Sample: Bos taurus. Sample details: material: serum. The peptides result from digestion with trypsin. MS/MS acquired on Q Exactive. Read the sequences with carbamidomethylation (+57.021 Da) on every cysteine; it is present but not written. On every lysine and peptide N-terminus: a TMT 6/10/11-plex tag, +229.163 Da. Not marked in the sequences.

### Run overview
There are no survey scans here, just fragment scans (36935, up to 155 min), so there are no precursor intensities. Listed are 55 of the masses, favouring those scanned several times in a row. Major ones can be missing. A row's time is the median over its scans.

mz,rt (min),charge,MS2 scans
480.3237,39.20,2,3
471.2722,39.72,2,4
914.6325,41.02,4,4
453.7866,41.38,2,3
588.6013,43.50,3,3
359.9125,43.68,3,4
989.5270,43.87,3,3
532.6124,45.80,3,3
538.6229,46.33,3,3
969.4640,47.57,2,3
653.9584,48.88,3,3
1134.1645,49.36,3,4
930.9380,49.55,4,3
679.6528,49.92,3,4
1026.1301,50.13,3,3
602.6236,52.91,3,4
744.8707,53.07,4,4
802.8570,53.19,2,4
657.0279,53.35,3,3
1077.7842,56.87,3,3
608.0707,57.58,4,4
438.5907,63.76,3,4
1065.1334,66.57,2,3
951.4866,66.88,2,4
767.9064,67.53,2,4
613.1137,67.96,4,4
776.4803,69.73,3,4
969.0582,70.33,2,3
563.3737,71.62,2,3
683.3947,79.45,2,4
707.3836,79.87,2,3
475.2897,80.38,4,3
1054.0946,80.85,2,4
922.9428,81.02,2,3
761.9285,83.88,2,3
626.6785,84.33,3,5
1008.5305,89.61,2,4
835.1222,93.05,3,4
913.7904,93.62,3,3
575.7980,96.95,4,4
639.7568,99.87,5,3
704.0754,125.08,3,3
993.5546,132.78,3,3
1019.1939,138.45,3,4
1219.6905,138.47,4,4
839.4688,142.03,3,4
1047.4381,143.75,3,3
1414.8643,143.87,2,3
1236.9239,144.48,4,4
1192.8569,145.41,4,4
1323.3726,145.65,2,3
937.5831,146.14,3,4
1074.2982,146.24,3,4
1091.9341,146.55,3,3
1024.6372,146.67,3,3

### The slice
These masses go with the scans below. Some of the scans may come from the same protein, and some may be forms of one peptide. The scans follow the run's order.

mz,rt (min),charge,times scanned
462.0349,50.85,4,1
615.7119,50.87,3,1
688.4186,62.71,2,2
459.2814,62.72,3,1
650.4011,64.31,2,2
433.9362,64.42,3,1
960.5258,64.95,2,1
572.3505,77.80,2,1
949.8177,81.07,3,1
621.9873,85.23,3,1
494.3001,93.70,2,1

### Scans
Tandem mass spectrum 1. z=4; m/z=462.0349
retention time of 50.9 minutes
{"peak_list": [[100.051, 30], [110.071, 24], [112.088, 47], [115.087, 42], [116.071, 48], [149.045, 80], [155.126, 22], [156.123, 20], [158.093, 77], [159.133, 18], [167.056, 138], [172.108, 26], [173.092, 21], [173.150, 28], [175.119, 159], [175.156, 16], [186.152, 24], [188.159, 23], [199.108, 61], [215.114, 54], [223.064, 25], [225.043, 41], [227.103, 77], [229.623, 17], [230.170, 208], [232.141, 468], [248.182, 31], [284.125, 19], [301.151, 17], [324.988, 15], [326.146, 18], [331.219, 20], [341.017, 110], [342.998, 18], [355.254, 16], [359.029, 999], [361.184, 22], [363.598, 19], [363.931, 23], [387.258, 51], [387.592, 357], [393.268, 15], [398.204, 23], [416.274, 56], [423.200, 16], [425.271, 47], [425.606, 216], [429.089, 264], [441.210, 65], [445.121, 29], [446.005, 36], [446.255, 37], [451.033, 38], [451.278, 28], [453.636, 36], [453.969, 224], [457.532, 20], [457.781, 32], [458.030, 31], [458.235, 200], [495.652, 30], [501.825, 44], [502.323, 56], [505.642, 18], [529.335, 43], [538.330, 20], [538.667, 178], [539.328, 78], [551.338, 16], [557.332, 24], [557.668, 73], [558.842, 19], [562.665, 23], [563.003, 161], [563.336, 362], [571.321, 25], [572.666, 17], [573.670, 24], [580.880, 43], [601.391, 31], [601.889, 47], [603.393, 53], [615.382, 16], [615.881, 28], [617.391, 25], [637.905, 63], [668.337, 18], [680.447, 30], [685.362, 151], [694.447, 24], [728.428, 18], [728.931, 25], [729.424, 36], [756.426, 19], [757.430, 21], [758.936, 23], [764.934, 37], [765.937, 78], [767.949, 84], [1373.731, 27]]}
Peptide: TKKDNIPEGR
Probability correct: 99%
Source protein: Complement C3 (C3, Q2UVX4)
Assignments: 175.12 = y1 | 232.14 = y2 | 361.18 = y3 | 458.24 = y4 | 229.62 = y4^2 | 571.32 = y5 | 685.36 = y6 | 505.64 = y9^3 | 331.22 = b1 | 580.88 = b4^2 | 387.59 = b4^3 | 637.91 = b5^2 | 425.61 = b5^3 | 694.45 = b6^2 | 495.65 = b7^3 | 538.67 = b8^3 | 557.67 = b9^3 | 158.09 = y1-NH3 | 215.11 = y2-NH3 | 441.21 = y4-NH3 | 668.34 = y6-NH3 | 457.53 = p-H2O^4 | 457.78 = p-NH3^4 | 284.13 = internal PEG | 112.09 = imm(R-NH3) | 230.17 = tag ion | 458.03 = p-NH3^4 iso1

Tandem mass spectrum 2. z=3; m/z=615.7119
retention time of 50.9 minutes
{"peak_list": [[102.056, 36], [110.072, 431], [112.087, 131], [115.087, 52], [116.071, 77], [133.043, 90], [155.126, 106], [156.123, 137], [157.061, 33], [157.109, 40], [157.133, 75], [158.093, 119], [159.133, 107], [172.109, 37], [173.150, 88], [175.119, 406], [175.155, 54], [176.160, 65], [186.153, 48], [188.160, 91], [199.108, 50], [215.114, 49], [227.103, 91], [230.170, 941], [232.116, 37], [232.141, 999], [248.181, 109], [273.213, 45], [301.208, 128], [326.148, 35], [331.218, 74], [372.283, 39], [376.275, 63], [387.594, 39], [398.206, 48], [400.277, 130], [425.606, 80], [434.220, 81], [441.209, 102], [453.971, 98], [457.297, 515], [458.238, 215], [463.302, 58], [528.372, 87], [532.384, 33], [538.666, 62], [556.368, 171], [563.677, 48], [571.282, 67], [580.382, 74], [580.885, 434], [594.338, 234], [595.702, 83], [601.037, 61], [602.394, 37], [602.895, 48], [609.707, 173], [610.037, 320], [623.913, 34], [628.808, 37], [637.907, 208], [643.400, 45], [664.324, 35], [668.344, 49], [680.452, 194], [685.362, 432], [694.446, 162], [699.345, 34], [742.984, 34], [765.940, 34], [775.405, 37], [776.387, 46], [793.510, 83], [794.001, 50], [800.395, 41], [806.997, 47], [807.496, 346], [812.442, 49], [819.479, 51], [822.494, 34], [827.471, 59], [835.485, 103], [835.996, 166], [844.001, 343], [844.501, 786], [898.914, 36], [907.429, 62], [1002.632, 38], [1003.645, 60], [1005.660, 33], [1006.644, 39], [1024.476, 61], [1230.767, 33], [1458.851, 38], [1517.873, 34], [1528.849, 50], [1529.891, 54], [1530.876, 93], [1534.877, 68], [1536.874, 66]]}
Same neutral mass as scan 1, in a different charge state and at about the same time. Recurring here: that scan's b1, b4^2, b5^2, b6^2, y1, y2, y4 and y6.
Peptide: TKKDNIPEGR
Probability correct: 99%
Source protein: Complement C3 (C3, Q2UVX4)
Assignments: 175.12 = y1 | 232.14 = y2 | 458.24 = y4 | 685.36 = y6 | 800.40 = y7 | 331.22 = b1 | 580.89 = b4^2 | 637.91 = b5^2 | 694.45 = b6^2 | 742.98 = b7^2 | 807.50 = b8^2 | 157.11 = y1-H2O | 158.09 = y1-NH3 | 215.11 = y2-NH3 | 441.21 = y4-NH3 | 668.34 = y6-NH3 | 609.71 = p-H2O^3 | 610.04 = p-NH3^3 | 102.06 = imm(E) | 112.09 = imm(R-NH3) | 230.17 = tag ion

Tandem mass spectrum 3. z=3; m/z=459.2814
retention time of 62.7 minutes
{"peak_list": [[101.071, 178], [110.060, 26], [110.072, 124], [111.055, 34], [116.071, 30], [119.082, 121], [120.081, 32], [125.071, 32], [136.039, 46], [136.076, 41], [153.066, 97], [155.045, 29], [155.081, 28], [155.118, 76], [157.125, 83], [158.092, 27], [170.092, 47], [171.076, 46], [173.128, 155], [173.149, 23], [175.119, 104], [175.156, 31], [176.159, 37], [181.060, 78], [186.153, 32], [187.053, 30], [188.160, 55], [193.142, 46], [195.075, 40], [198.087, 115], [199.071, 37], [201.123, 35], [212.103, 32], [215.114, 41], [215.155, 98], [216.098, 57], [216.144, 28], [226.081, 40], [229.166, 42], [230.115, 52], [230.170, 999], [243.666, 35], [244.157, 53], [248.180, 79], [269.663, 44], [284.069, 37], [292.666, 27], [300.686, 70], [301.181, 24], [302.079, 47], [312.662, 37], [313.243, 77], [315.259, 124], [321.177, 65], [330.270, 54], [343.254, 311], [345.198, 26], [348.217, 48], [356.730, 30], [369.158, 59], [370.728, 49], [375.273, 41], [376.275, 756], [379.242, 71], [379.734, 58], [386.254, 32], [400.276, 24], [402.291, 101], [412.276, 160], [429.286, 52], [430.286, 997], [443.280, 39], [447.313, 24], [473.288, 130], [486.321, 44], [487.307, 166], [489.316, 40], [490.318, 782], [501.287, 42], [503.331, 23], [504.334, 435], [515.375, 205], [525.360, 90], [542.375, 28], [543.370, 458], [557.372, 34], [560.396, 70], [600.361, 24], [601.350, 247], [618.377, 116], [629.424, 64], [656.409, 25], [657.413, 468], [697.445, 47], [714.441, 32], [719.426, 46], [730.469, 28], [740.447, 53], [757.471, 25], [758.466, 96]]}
Peptide: LSINTQNK
Probability correct: 99%
Source protein: Complement C3 (C3, Q2UVX4)
Assignments: 376.28 = y1 | 490.32 = y2 | 618.38 = y3 | 719.43 = y4 | 345.20 = y7^3 | 343.25 = b1 | 430.29 = b2 | 543.37 = b3 | 657.41 = b4 | 758.47 = b5 | 473.29 = y2-NH3 | 601.35 = y3-NH3 | 301.18 = y3-NH3^2 | 412.28 = b2-H2O | 525.36 = b3-H2O | 740.45 = b5-H2O | 315.26 = a1 | 402.29 = a2 | 515.38 = a3 | 730.47 = a5 | 173.13 = internal SI-CO | 198.09 = internal NT-H2O | 201.12 = internal SI | 212.10 = internal TQ-H2O | 216.10 = internal NT | 230.12 = internal TQ | 101.07 = imm(Q) | 230.17 = tag ion

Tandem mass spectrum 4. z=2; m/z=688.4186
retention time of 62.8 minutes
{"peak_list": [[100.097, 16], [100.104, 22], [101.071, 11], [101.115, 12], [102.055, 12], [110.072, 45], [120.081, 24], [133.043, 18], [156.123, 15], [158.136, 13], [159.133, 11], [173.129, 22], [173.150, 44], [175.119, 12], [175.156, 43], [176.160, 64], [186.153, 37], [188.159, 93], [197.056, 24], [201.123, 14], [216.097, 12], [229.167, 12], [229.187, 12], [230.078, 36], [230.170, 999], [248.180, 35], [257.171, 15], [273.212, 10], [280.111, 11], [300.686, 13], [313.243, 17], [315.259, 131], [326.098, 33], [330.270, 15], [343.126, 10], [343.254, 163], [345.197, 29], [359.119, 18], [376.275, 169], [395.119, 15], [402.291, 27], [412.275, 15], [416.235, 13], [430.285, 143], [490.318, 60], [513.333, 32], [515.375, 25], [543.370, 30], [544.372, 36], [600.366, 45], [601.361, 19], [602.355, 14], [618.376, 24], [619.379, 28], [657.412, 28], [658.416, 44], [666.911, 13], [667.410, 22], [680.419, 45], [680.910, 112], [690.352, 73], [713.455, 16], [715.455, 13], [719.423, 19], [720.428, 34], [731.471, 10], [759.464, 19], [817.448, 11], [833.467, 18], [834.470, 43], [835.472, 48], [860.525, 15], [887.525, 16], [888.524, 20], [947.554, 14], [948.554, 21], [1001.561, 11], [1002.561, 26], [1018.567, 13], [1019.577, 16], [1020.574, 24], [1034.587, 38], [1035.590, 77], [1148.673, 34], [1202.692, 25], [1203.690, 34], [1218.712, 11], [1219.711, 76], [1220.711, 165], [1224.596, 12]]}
The same neutral mass as scan 3, at another charge and at about the same time. The peaks in common include that scan's b1, b2, b3, b4, y1, y2, y3 and y4.
Peptide: LSINTQNK
Probability correct: 99%
Source protein: Complement C3 (C3, Q2UVX4)
Assignments: 376.28 = y1 | 490.32 = y2 | 618.38 = y3 | 719.42 = y4 | 833.47 = y5 | 343.25 = b1 | 430.29 = b2 | 543.37 = b3 | 657.41 = b4 | 600.37 = y3-H2O | 412.28 = b2-H2O | 315.26 = a1 | 402.29 = a2 | 515.38 = a3 | 101.07 = imm(Q) | 230.17 = tag ion

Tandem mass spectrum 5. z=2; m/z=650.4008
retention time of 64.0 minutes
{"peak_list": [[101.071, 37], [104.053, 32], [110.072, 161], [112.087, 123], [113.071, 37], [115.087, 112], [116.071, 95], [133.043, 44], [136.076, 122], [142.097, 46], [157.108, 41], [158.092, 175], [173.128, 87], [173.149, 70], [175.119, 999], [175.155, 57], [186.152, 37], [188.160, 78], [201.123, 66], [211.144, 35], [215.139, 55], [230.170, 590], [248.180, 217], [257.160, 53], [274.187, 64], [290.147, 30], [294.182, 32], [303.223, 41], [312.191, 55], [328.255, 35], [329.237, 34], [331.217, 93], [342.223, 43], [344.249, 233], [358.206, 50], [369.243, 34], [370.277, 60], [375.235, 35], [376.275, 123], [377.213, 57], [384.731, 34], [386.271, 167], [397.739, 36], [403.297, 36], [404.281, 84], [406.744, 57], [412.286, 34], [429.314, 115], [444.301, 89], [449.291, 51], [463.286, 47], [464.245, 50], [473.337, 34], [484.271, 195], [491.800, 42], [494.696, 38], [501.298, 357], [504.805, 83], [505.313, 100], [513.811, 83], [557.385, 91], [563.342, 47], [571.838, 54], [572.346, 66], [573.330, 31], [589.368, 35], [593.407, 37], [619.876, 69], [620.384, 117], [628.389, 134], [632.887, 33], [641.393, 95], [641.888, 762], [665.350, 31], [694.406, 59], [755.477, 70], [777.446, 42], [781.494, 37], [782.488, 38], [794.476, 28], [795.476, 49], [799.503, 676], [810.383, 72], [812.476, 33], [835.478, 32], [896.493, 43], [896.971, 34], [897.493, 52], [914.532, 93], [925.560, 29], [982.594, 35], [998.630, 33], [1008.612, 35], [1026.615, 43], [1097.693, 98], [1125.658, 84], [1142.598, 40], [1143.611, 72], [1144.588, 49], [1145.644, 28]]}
Peptide: RDPLTITVR
Probability correct: 99%
Source protein: Complement C3 (C3, Q2UVX4)
Assignments: 175.12 = y1 | 274.19 = y2 | 375.24 = y3 | 589.37 = y5 | 799.50 = y7 | 914.53 = y8 | 386.27 = b1 | 501.30 = b2 | 812.48 = b5 | 406.74 = b5^2 | 925.56 = b6 | 463.29 = b6^2 | 1026.62 = b7 | 513.81 = b7^2 | 563.34 = b8^2 | 157.11 = y1-H2O | 158.09 = y1-NH3 | 257.16 = y2-NH3 | 358.21 = y3-NH3 | 781.49 = y7-H2O | 484.27 = b2-NH3 | 694.41 = b4-NH3 | 794.48 = b5-H2O | 397.74 = b5-H2O^2 | 1008.61 = b7-H2O | 504.81 = b7-H2O^2 | 641.39 = p-H2O^2 | 641.89 = p-NH3^2 | 173.13 = internal TV-CO | 201.12 = internal TV | 211.14 = internal PL | 215.14 = internal LT | 294.18 = internal PLT-H2O | 312.19 = internal PLT | 112.09 = imm(R-NH3) | 230.17 = tag ion

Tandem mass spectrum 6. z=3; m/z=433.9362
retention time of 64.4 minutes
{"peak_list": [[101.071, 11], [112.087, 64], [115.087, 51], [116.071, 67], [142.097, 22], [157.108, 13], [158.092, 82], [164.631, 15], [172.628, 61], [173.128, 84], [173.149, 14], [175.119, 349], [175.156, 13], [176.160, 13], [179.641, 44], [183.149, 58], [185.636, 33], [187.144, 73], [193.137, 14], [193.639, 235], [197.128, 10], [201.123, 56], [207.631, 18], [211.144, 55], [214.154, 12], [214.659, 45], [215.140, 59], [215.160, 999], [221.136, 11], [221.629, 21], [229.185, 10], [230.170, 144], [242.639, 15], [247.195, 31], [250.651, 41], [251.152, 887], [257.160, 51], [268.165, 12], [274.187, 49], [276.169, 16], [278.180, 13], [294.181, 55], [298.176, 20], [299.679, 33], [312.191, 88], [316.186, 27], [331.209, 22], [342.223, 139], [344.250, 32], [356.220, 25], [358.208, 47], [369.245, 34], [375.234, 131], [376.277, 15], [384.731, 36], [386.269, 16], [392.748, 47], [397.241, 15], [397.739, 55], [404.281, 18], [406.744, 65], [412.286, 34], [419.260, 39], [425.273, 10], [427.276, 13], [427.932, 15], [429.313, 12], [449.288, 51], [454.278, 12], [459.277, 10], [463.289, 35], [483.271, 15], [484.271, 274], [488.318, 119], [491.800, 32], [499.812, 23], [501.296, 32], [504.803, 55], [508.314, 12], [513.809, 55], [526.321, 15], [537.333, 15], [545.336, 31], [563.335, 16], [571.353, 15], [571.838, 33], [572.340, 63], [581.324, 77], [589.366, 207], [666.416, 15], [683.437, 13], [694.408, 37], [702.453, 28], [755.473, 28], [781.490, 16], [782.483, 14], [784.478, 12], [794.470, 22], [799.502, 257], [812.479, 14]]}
Same neutral mass as scan 5, at another charge and at about the same time. Shared peaks include that scan's b5^2, b6^2, b7^2, y1, y2, y3, y5 and y7.
Peptide: RDPLTITVR
Probability correct: 99%
Source protein: Complement C3 (C3, Q2UVX4)
Assignments: 175.12 = y1 | 274.19 = y2 | 375.23 = y3 | 488.32 = y4 | 589.37 = y5 | 702.45 = y6 | 799.50 = y7 | 386.27 = b1 | 193.64 = b1^2 | 501.30 = b2 | 251.15 = b2^2 | 299.68 = b3^2 | 356.22 = b4^2 | 812.48 = b5 | 406.74 = b5^2 | 463.29 = b6^2 | 513.81 = b7^2 | 157.11 = y1-H2O | 158.09 = y1-NH3 | 257.16 = y2-NH3 | 358.21 = y3-NH3 | 571.35 = y5-H2O | 572.34 = y5-NH3 | 781.49 = y7-H2O | 484.27 = b2-NH3 | 242.64 = b2-NH3^2 | 581.32 = b3-NH3 | 694.41 = b4-NH3 | 794.47 = b5-H2O | 397.74 = b5-H2O^2 | 454.28 = b6-H2O^2 | 504.80 = b7-H2O^2 | 427.93 = p-H2O^3 | 173.13 = internal TV-CO | 183.15 = internal PL-CO | 187.14 = internal LT-CO | 197.13 = internal LT-H2O | 201.12 = internal TV | 211.14 = internal PL | 215.14 = internal LT | 294.18 = internal PLT-H2O | 298.18 = internal TIT-H2O | 312.19 = internal PLT | 316.19 = internal TIT | 425.27 = internal PLTI | 526.32 = internal PLTIT | 112.09 = imm(R-NH3) | 230.17 = tag ion

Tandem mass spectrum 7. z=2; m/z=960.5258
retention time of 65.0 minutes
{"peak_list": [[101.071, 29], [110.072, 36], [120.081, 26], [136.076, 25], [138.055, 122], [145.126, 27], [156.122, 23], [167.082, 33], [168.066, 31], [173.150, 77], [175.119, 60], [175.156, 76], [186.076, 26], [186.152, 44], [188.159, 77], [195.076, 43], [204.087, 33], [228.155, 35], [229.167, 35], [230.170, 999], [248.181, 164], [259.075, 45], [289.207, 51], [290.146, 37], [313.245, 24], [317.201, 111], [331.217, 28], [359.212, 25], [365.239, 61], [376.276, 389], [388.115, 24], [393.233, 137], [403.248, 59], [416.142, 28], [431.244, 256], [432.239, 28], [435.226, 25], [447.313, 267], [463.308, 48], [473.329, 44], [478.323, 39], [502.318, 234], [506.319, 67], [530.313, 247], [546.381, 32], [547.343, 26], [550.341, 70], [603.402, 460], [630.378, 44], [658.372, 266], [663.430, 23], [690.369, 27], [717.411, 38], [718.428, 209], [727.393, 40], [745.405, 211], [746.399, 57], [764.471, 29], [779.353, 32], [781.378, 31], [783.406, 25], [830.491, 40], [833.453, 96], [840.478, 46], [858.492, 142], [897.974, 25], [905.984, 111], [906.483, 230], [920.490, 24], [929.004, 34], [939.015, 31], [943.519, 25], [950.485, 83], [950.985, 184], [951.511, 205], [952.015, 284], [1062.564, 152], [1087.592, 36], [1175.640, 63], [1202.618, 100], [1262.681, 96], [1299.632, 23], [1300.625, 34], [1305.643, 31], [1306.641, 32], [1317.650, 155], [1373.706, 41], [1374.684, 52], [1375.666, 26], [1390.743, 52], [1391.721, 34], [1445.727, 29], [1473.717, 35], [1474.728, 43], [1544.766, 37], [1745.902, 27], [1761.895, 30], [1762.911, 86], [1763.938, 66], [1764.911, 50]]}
Peptide: SNVQSLTQDDGVAK
Probability correct: 99%
Source protein: Complement C3 (C3, Q2UVX4)
Assignments: 376.28 = y1 | 447.31 = y2 | 546.38 = y3 | 603.40 = y4 | 718.43 = y5 | 833.45 = y6 | 1062.56 = y8 | 1175.64 = y9 | 1262.68 = y10 | 1390.74 = y11 | 317.20 = b1 | 431.24 = b2 | 530.31 = b3 | 658.37 = b4 | 745.41 = b5 | 858.49 = b6 | 1087.59 = b8 | 1202.62 = b9 | 1317.65 = b10 | 1374.68 = b11 | 1544.77 = b13 | 1373.71 = y11-NH3 | 727.39 = b5-H2O | 840.48 = b6-H2O | 1299.63 = b10-H2O | 1300.63 = b10-NH3 | 289.21 = a1 | 403.25 = a2 | 502.32 = a3 | 630.38 = a4 | 717.41 = a5 | 830.49 = a6 | 951.51 = p-H2O^2 | 952.02 = p-NH3^2 | 416.14 = internal QDDG | 101.07 = imm(Q) | 230.17 = tag ion

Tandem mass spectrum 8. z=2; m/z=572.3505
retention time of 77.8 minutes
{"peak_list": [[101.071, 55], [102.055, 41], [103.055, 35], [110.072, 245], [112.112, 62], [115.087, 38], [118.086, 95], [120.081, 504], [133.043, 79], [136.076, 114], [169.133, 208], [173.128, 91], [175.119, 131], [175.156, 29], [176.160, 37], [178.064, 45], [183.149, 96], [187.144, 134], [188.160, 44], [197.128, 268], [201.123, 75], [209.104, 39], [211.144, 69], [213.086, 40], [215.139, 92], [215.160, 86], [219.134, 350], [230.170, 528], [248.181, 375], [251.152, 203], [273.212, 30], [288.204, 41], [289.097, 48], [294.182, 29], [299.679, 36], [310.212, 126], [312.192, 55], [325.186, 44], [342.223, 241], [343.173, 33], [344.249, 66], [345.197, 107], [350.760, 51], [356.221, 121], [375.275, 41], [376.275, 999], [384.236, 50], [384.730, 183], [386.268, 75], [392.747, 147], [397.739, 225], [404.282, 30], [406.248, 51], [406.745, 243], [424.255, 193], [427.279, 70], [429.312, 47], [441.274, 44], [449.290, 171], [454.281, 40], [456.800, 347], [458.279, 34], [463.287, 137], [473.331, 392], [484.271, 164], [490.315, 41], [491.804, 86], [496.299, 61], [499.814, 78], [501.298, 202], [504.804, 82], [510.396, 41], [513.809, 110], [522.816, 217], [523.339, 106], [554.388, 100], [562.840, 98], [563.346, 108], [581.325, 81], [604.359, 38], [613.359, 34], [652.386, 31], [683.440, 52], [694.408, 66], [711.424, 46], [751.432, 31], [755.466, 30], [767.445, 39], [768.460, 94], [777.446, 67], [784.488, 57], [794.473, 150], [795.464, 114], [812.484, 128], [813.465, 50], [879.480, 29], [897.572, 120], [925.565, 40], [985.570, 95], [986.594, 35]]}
Compared with scan 6, the neutral mass is about 156.10 Da lighter. The peaks in common include scan 6's b1, b2, b4^2, b5, b5^2, b6^2 and b7^2. Shifted by that mass: scan 6's y2 to 118.09 (y1 here), y3 to 219.13 (y2 here).
Peptide: RDPLTITV
Probability correct: 98%
Source protein: Complement C3 (C3, Q2UVX4)
Assignments: 118.09 = y1 | 219.13 = y2 | 386.27 = b1 | 501.30 = b2 | 356.22 = b4^2 | 812.48 = b5 | 406.75 = b5^2 | 925.57 = b6 | 463.29 = b6^2 | 513.81 = b7^2 | 201.12 = y2-H2O | 484.27 = b2-NH3 | 581.33 = b3-NH3 | 694.41 = b4-NH3 | 794.47 = b5-H2O | 397.74 = b5-H2O^2 | 454.28 = b6-H2O^2 | 504.80 = b7-H2O^2 | 784.49 = a5 | 897.57 = a6 | 563.35 = p-H2O^2 | 294.18 = internal PLT-H2O | 312.19 = internal PLT | 230.17 = tag ion

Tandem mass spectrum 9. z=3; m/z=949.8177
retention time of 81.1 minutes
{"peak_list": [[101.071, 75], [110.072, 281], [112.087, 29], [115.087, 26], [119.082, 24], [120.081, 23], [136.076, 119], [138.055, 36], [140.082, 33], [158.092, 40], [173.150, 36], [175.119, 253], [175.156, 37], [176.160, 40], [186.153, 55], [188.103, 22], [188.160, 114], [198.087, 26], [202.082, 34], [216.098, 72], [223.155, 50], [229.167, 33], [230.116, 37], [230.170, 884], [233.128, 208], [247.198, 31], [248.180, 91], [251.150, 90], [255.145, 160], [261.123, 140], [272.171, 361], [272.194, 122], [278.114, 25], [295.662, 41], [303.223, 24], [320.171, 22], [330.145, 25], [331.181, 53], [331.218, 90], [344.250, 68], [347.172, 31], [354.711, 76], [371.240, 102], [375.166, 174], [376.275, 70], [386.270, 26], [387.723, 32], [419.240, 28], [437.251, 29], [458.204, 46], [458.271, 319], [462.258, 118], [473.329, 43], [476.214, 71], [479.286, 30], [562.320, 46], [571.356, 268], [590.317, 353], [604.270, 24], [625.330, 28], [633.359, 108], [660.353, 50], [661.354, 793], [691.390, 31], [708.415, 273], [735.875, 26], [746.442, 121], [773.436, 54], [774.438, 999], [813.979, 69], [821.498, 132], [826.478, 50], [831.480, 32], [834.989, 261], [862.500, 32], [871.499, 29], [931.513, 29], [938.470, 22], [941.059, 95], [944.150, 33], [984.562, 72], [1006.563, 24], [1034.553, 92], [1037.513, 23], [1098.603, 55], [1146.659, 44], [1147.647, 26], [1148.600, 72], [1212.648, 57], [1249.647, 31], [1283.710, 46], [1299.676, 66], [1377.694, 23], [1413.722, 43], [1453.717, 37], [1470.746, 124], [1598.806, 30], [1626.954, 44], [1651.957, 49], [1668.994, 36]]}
Peptide: TMQALPYNTQGNSNNYLHLSVPR
Probability correct: 99%
Source protein: Complement C3 (C3, Q2UVX4)
Assignments: 175.12 = y1 | 272.17 = y2 | 371.24 = y3 | 458.27 = y4 | 571.36 = y5 | 708.42 = y6 | 354.71 = y6^2 | 821.50 = y7 | 984.56 = y8 | 1098.60 = y9 | 1212.65 = y10 | 1299.68 = y11 | 1413.72 = y12 | 1470.75 = y13 | 735.88 = y13^2 | 1598.81 = y14 | 1037.51 = y18^2 | 331.22 = b1 | 462.26 = b2 | 590.32 = b3 | 661.35 = b4 | 774.44 = b5 | 1034.55 = b7 | 1148.60 = b8 | 1249.65 = b9 | 1377.69 = b10 | 158.09 = y1-NH3 | 255.15 = y2-NH3 | 691.39 = y6-NH3 | 1453.72 = y13-NH3 | 303.22 = a1 | 562.32 = a3 | 633.36 = a4 | 746.44 = a5 | 1006.56 = a7 | 944.15 = p-NH3^3 | 188.10 = internal NT-CO | 198.09 = internal NT-H2O | 202.08 = internal NS | 216.10 = internal NT | 223.16 = internal LH-CO | 233.13 = internal PY-CO | 251.15 = internal LH | 261.12 = internal PY | 278.11 = internal YN | 375.17 = internal PYN | 437.25 = internal HLSV | 476.21 = internal PYNT | 604.27 = internal PYNTQ | 101.07 = imm(Q) | 110.07 = imm(H) | 112.09 = imm(R-NH3) | 136.08 = imm(Y) | 230.17 = tag ion

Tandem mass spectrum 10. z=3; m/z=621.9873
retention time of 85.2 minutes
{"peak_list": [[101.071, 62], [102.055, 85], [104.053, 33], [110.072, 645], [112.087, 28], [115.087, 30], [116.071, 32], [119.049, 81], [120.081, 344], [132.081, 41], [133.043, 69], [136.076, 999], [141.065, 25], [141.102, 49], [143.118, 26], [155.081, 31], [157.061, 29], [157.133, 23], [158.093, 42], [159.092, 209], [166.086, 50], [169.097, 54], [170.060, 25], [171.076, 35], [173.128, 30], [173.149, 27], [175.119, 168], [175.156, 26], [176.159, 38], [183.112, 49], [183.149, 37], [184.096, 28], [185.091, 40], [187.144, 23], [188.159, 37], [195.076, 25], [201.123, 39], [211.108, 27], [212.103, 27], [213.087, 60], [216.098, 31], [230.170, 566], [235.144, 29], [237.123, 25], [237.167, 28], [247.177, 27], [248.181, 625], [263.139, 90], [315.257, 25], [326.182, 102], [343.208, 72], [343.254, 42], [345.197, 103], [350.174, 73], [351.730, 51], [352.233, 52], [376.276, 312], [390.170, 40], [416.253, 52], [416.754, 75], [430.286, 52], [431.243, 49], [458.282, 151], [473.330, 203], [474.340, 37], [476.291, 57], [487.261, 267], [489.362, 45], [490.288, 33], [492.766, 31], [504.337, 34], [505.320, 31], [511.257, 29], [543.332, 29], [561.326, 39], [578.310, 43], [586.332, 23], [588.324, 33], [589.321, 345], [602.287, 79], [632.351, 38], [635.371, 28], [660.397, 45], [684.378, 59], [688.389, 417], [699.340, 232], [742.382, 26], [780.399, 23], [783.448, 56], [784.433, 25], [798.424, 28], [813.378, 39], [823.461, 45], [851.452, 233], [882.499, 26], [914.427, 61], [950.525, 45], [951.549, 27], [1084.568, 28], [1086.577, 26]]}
Peptide: DLMVYVTNPDGSPAR
Probability correct: 99%
Source protein: Complement C3 (C3, Q2UVX4)
Assignments: 175.12 = y1 | 343.21 = y3 | 487.26 = y5 | 602.29 = y6 | 699.34 = y7 | 350.17 = y7^2 | 813.38 = y8 | 914.43 = y9 | 345.20 = b1 | 458.28 = b2 | 589.32 = b3 | 688.39 = b4 | 851.45 = b5 | 950.53 = b6 | 158.09 = y1-NH3 | 326.18 = y3-NH3 | 430.29 = a2 | 561.33 = a3 | 660.40 = a4 | 823.46 = a5 | 104.05 = imm(M) | 112.09 = imm(R-NH3) | 136.08 = imm(Y) | 230.17 = tag ion

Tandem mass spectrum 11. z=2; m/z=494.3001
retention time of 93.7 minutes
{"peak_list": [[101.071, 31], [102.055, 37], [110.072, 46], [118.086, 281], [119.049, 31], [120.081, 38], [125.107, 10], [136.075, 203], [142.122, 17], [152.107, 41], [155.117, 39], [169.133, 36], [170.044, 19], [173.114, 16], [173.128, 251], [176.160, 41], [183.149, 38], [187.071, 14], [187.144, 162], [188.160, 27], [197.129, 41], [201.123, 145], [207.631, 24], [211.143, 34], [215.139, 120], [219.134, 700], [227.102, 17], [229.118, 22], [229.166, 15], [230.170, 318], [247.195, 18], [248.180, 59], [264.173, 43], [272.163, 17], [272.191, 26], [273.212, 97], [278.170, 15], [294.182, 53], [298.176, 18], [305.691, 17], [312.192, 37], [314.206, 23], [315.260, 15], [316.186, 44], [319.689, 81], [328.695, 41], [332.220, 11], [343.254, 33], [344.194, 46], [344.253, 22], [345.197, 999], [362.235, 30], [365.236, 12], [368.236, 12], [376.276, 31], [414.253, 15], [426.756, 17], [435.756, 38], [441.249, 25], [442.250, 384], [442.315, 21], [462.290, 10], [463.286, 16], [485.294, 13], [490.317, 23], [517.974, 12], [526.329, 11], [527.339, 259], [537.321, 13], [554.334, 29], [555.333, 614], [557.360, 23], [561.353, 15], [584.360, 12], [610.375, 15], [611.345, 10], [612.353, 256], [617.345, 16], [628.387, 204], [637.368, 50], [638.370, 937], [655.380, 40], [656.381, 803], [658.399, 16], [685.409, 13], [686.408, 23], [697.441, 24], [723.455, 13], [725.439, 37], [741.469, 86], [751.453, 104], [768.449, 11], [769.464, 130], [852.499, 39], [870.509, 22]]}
Against scan 8, the neutral mass is about 156.10 Da lighter. Shared peaks include that scan's y1 and y2. Shifted by that mass: that scan's b2 to 345.20 (b1 here), b5 to 656.38 (b4 here), b6 to 769.46 (b5 here).
Peptide: DPLTITV
Probability correct: 99%
Source protein: Complement C3 (C3, Q2UVX4)
Assignments: 118.09 = y1 | 219.13 = y2 | 332.22 = y3 | 345.20 = b1 | 442.25 = b2 | 555.33 = b3 | 656.38 = b4 | 769.46 = b5 | 870.51 = b6 | 201.12 = y2-H2O | 314.21 = y3-H2O | 537.32 = b3-H2O | 638.37 = b4-H2O | 751.45 = b5-H2O | 852.50 = b6-H2O | 414.25 = a2 | 527.34 = a3 | 628.39 = a4 | 741.47 = a5 | 485.29 = p-H2O^2 | 183.15 = internal PL-CO | 187.14 = internal LT-CO | 197.13 = internal LT-H2O | 211.14 = internal PL | 215.14 = internal LT | 294.18 = internal PLT-H2O | 298.18 = internal TIT-H2O | 312.19 = internal PLT | 316.19 = internal TIT | 230.17 = tag ion

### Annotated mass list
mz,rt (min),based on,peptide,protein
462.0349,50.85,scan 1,TKKDNIPEGR,C3
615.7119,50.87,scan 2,TKKDNIPEGR,C3
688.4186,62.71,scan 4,LSINTQNK,C3
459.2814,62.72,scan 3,LSINTQNK,C3
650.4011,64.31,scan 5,RDPLTITVR,C3
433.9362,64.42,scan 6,RDPLTITVR,C3
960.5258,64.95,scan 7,SNVQSLTQDDGVAK,C3
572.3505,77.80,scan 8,RDPLTITV,C3
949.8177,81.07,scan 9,TMQALPYNTQGNSNNYLHLSVPR,C3
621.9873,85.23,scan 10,DLMVYVTNPDGSPAR,C3
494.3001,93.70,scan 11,DPLTITV,C3

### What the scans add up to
- Scans 1, 2, 3, 4, 5, 6, 7, 8, 9, 10 and 11: 8 peptides of Complement C3 (C3, Q2UVX4). These scans cover residues 370-384, 393-433 and 438-460 of its 1661 residues.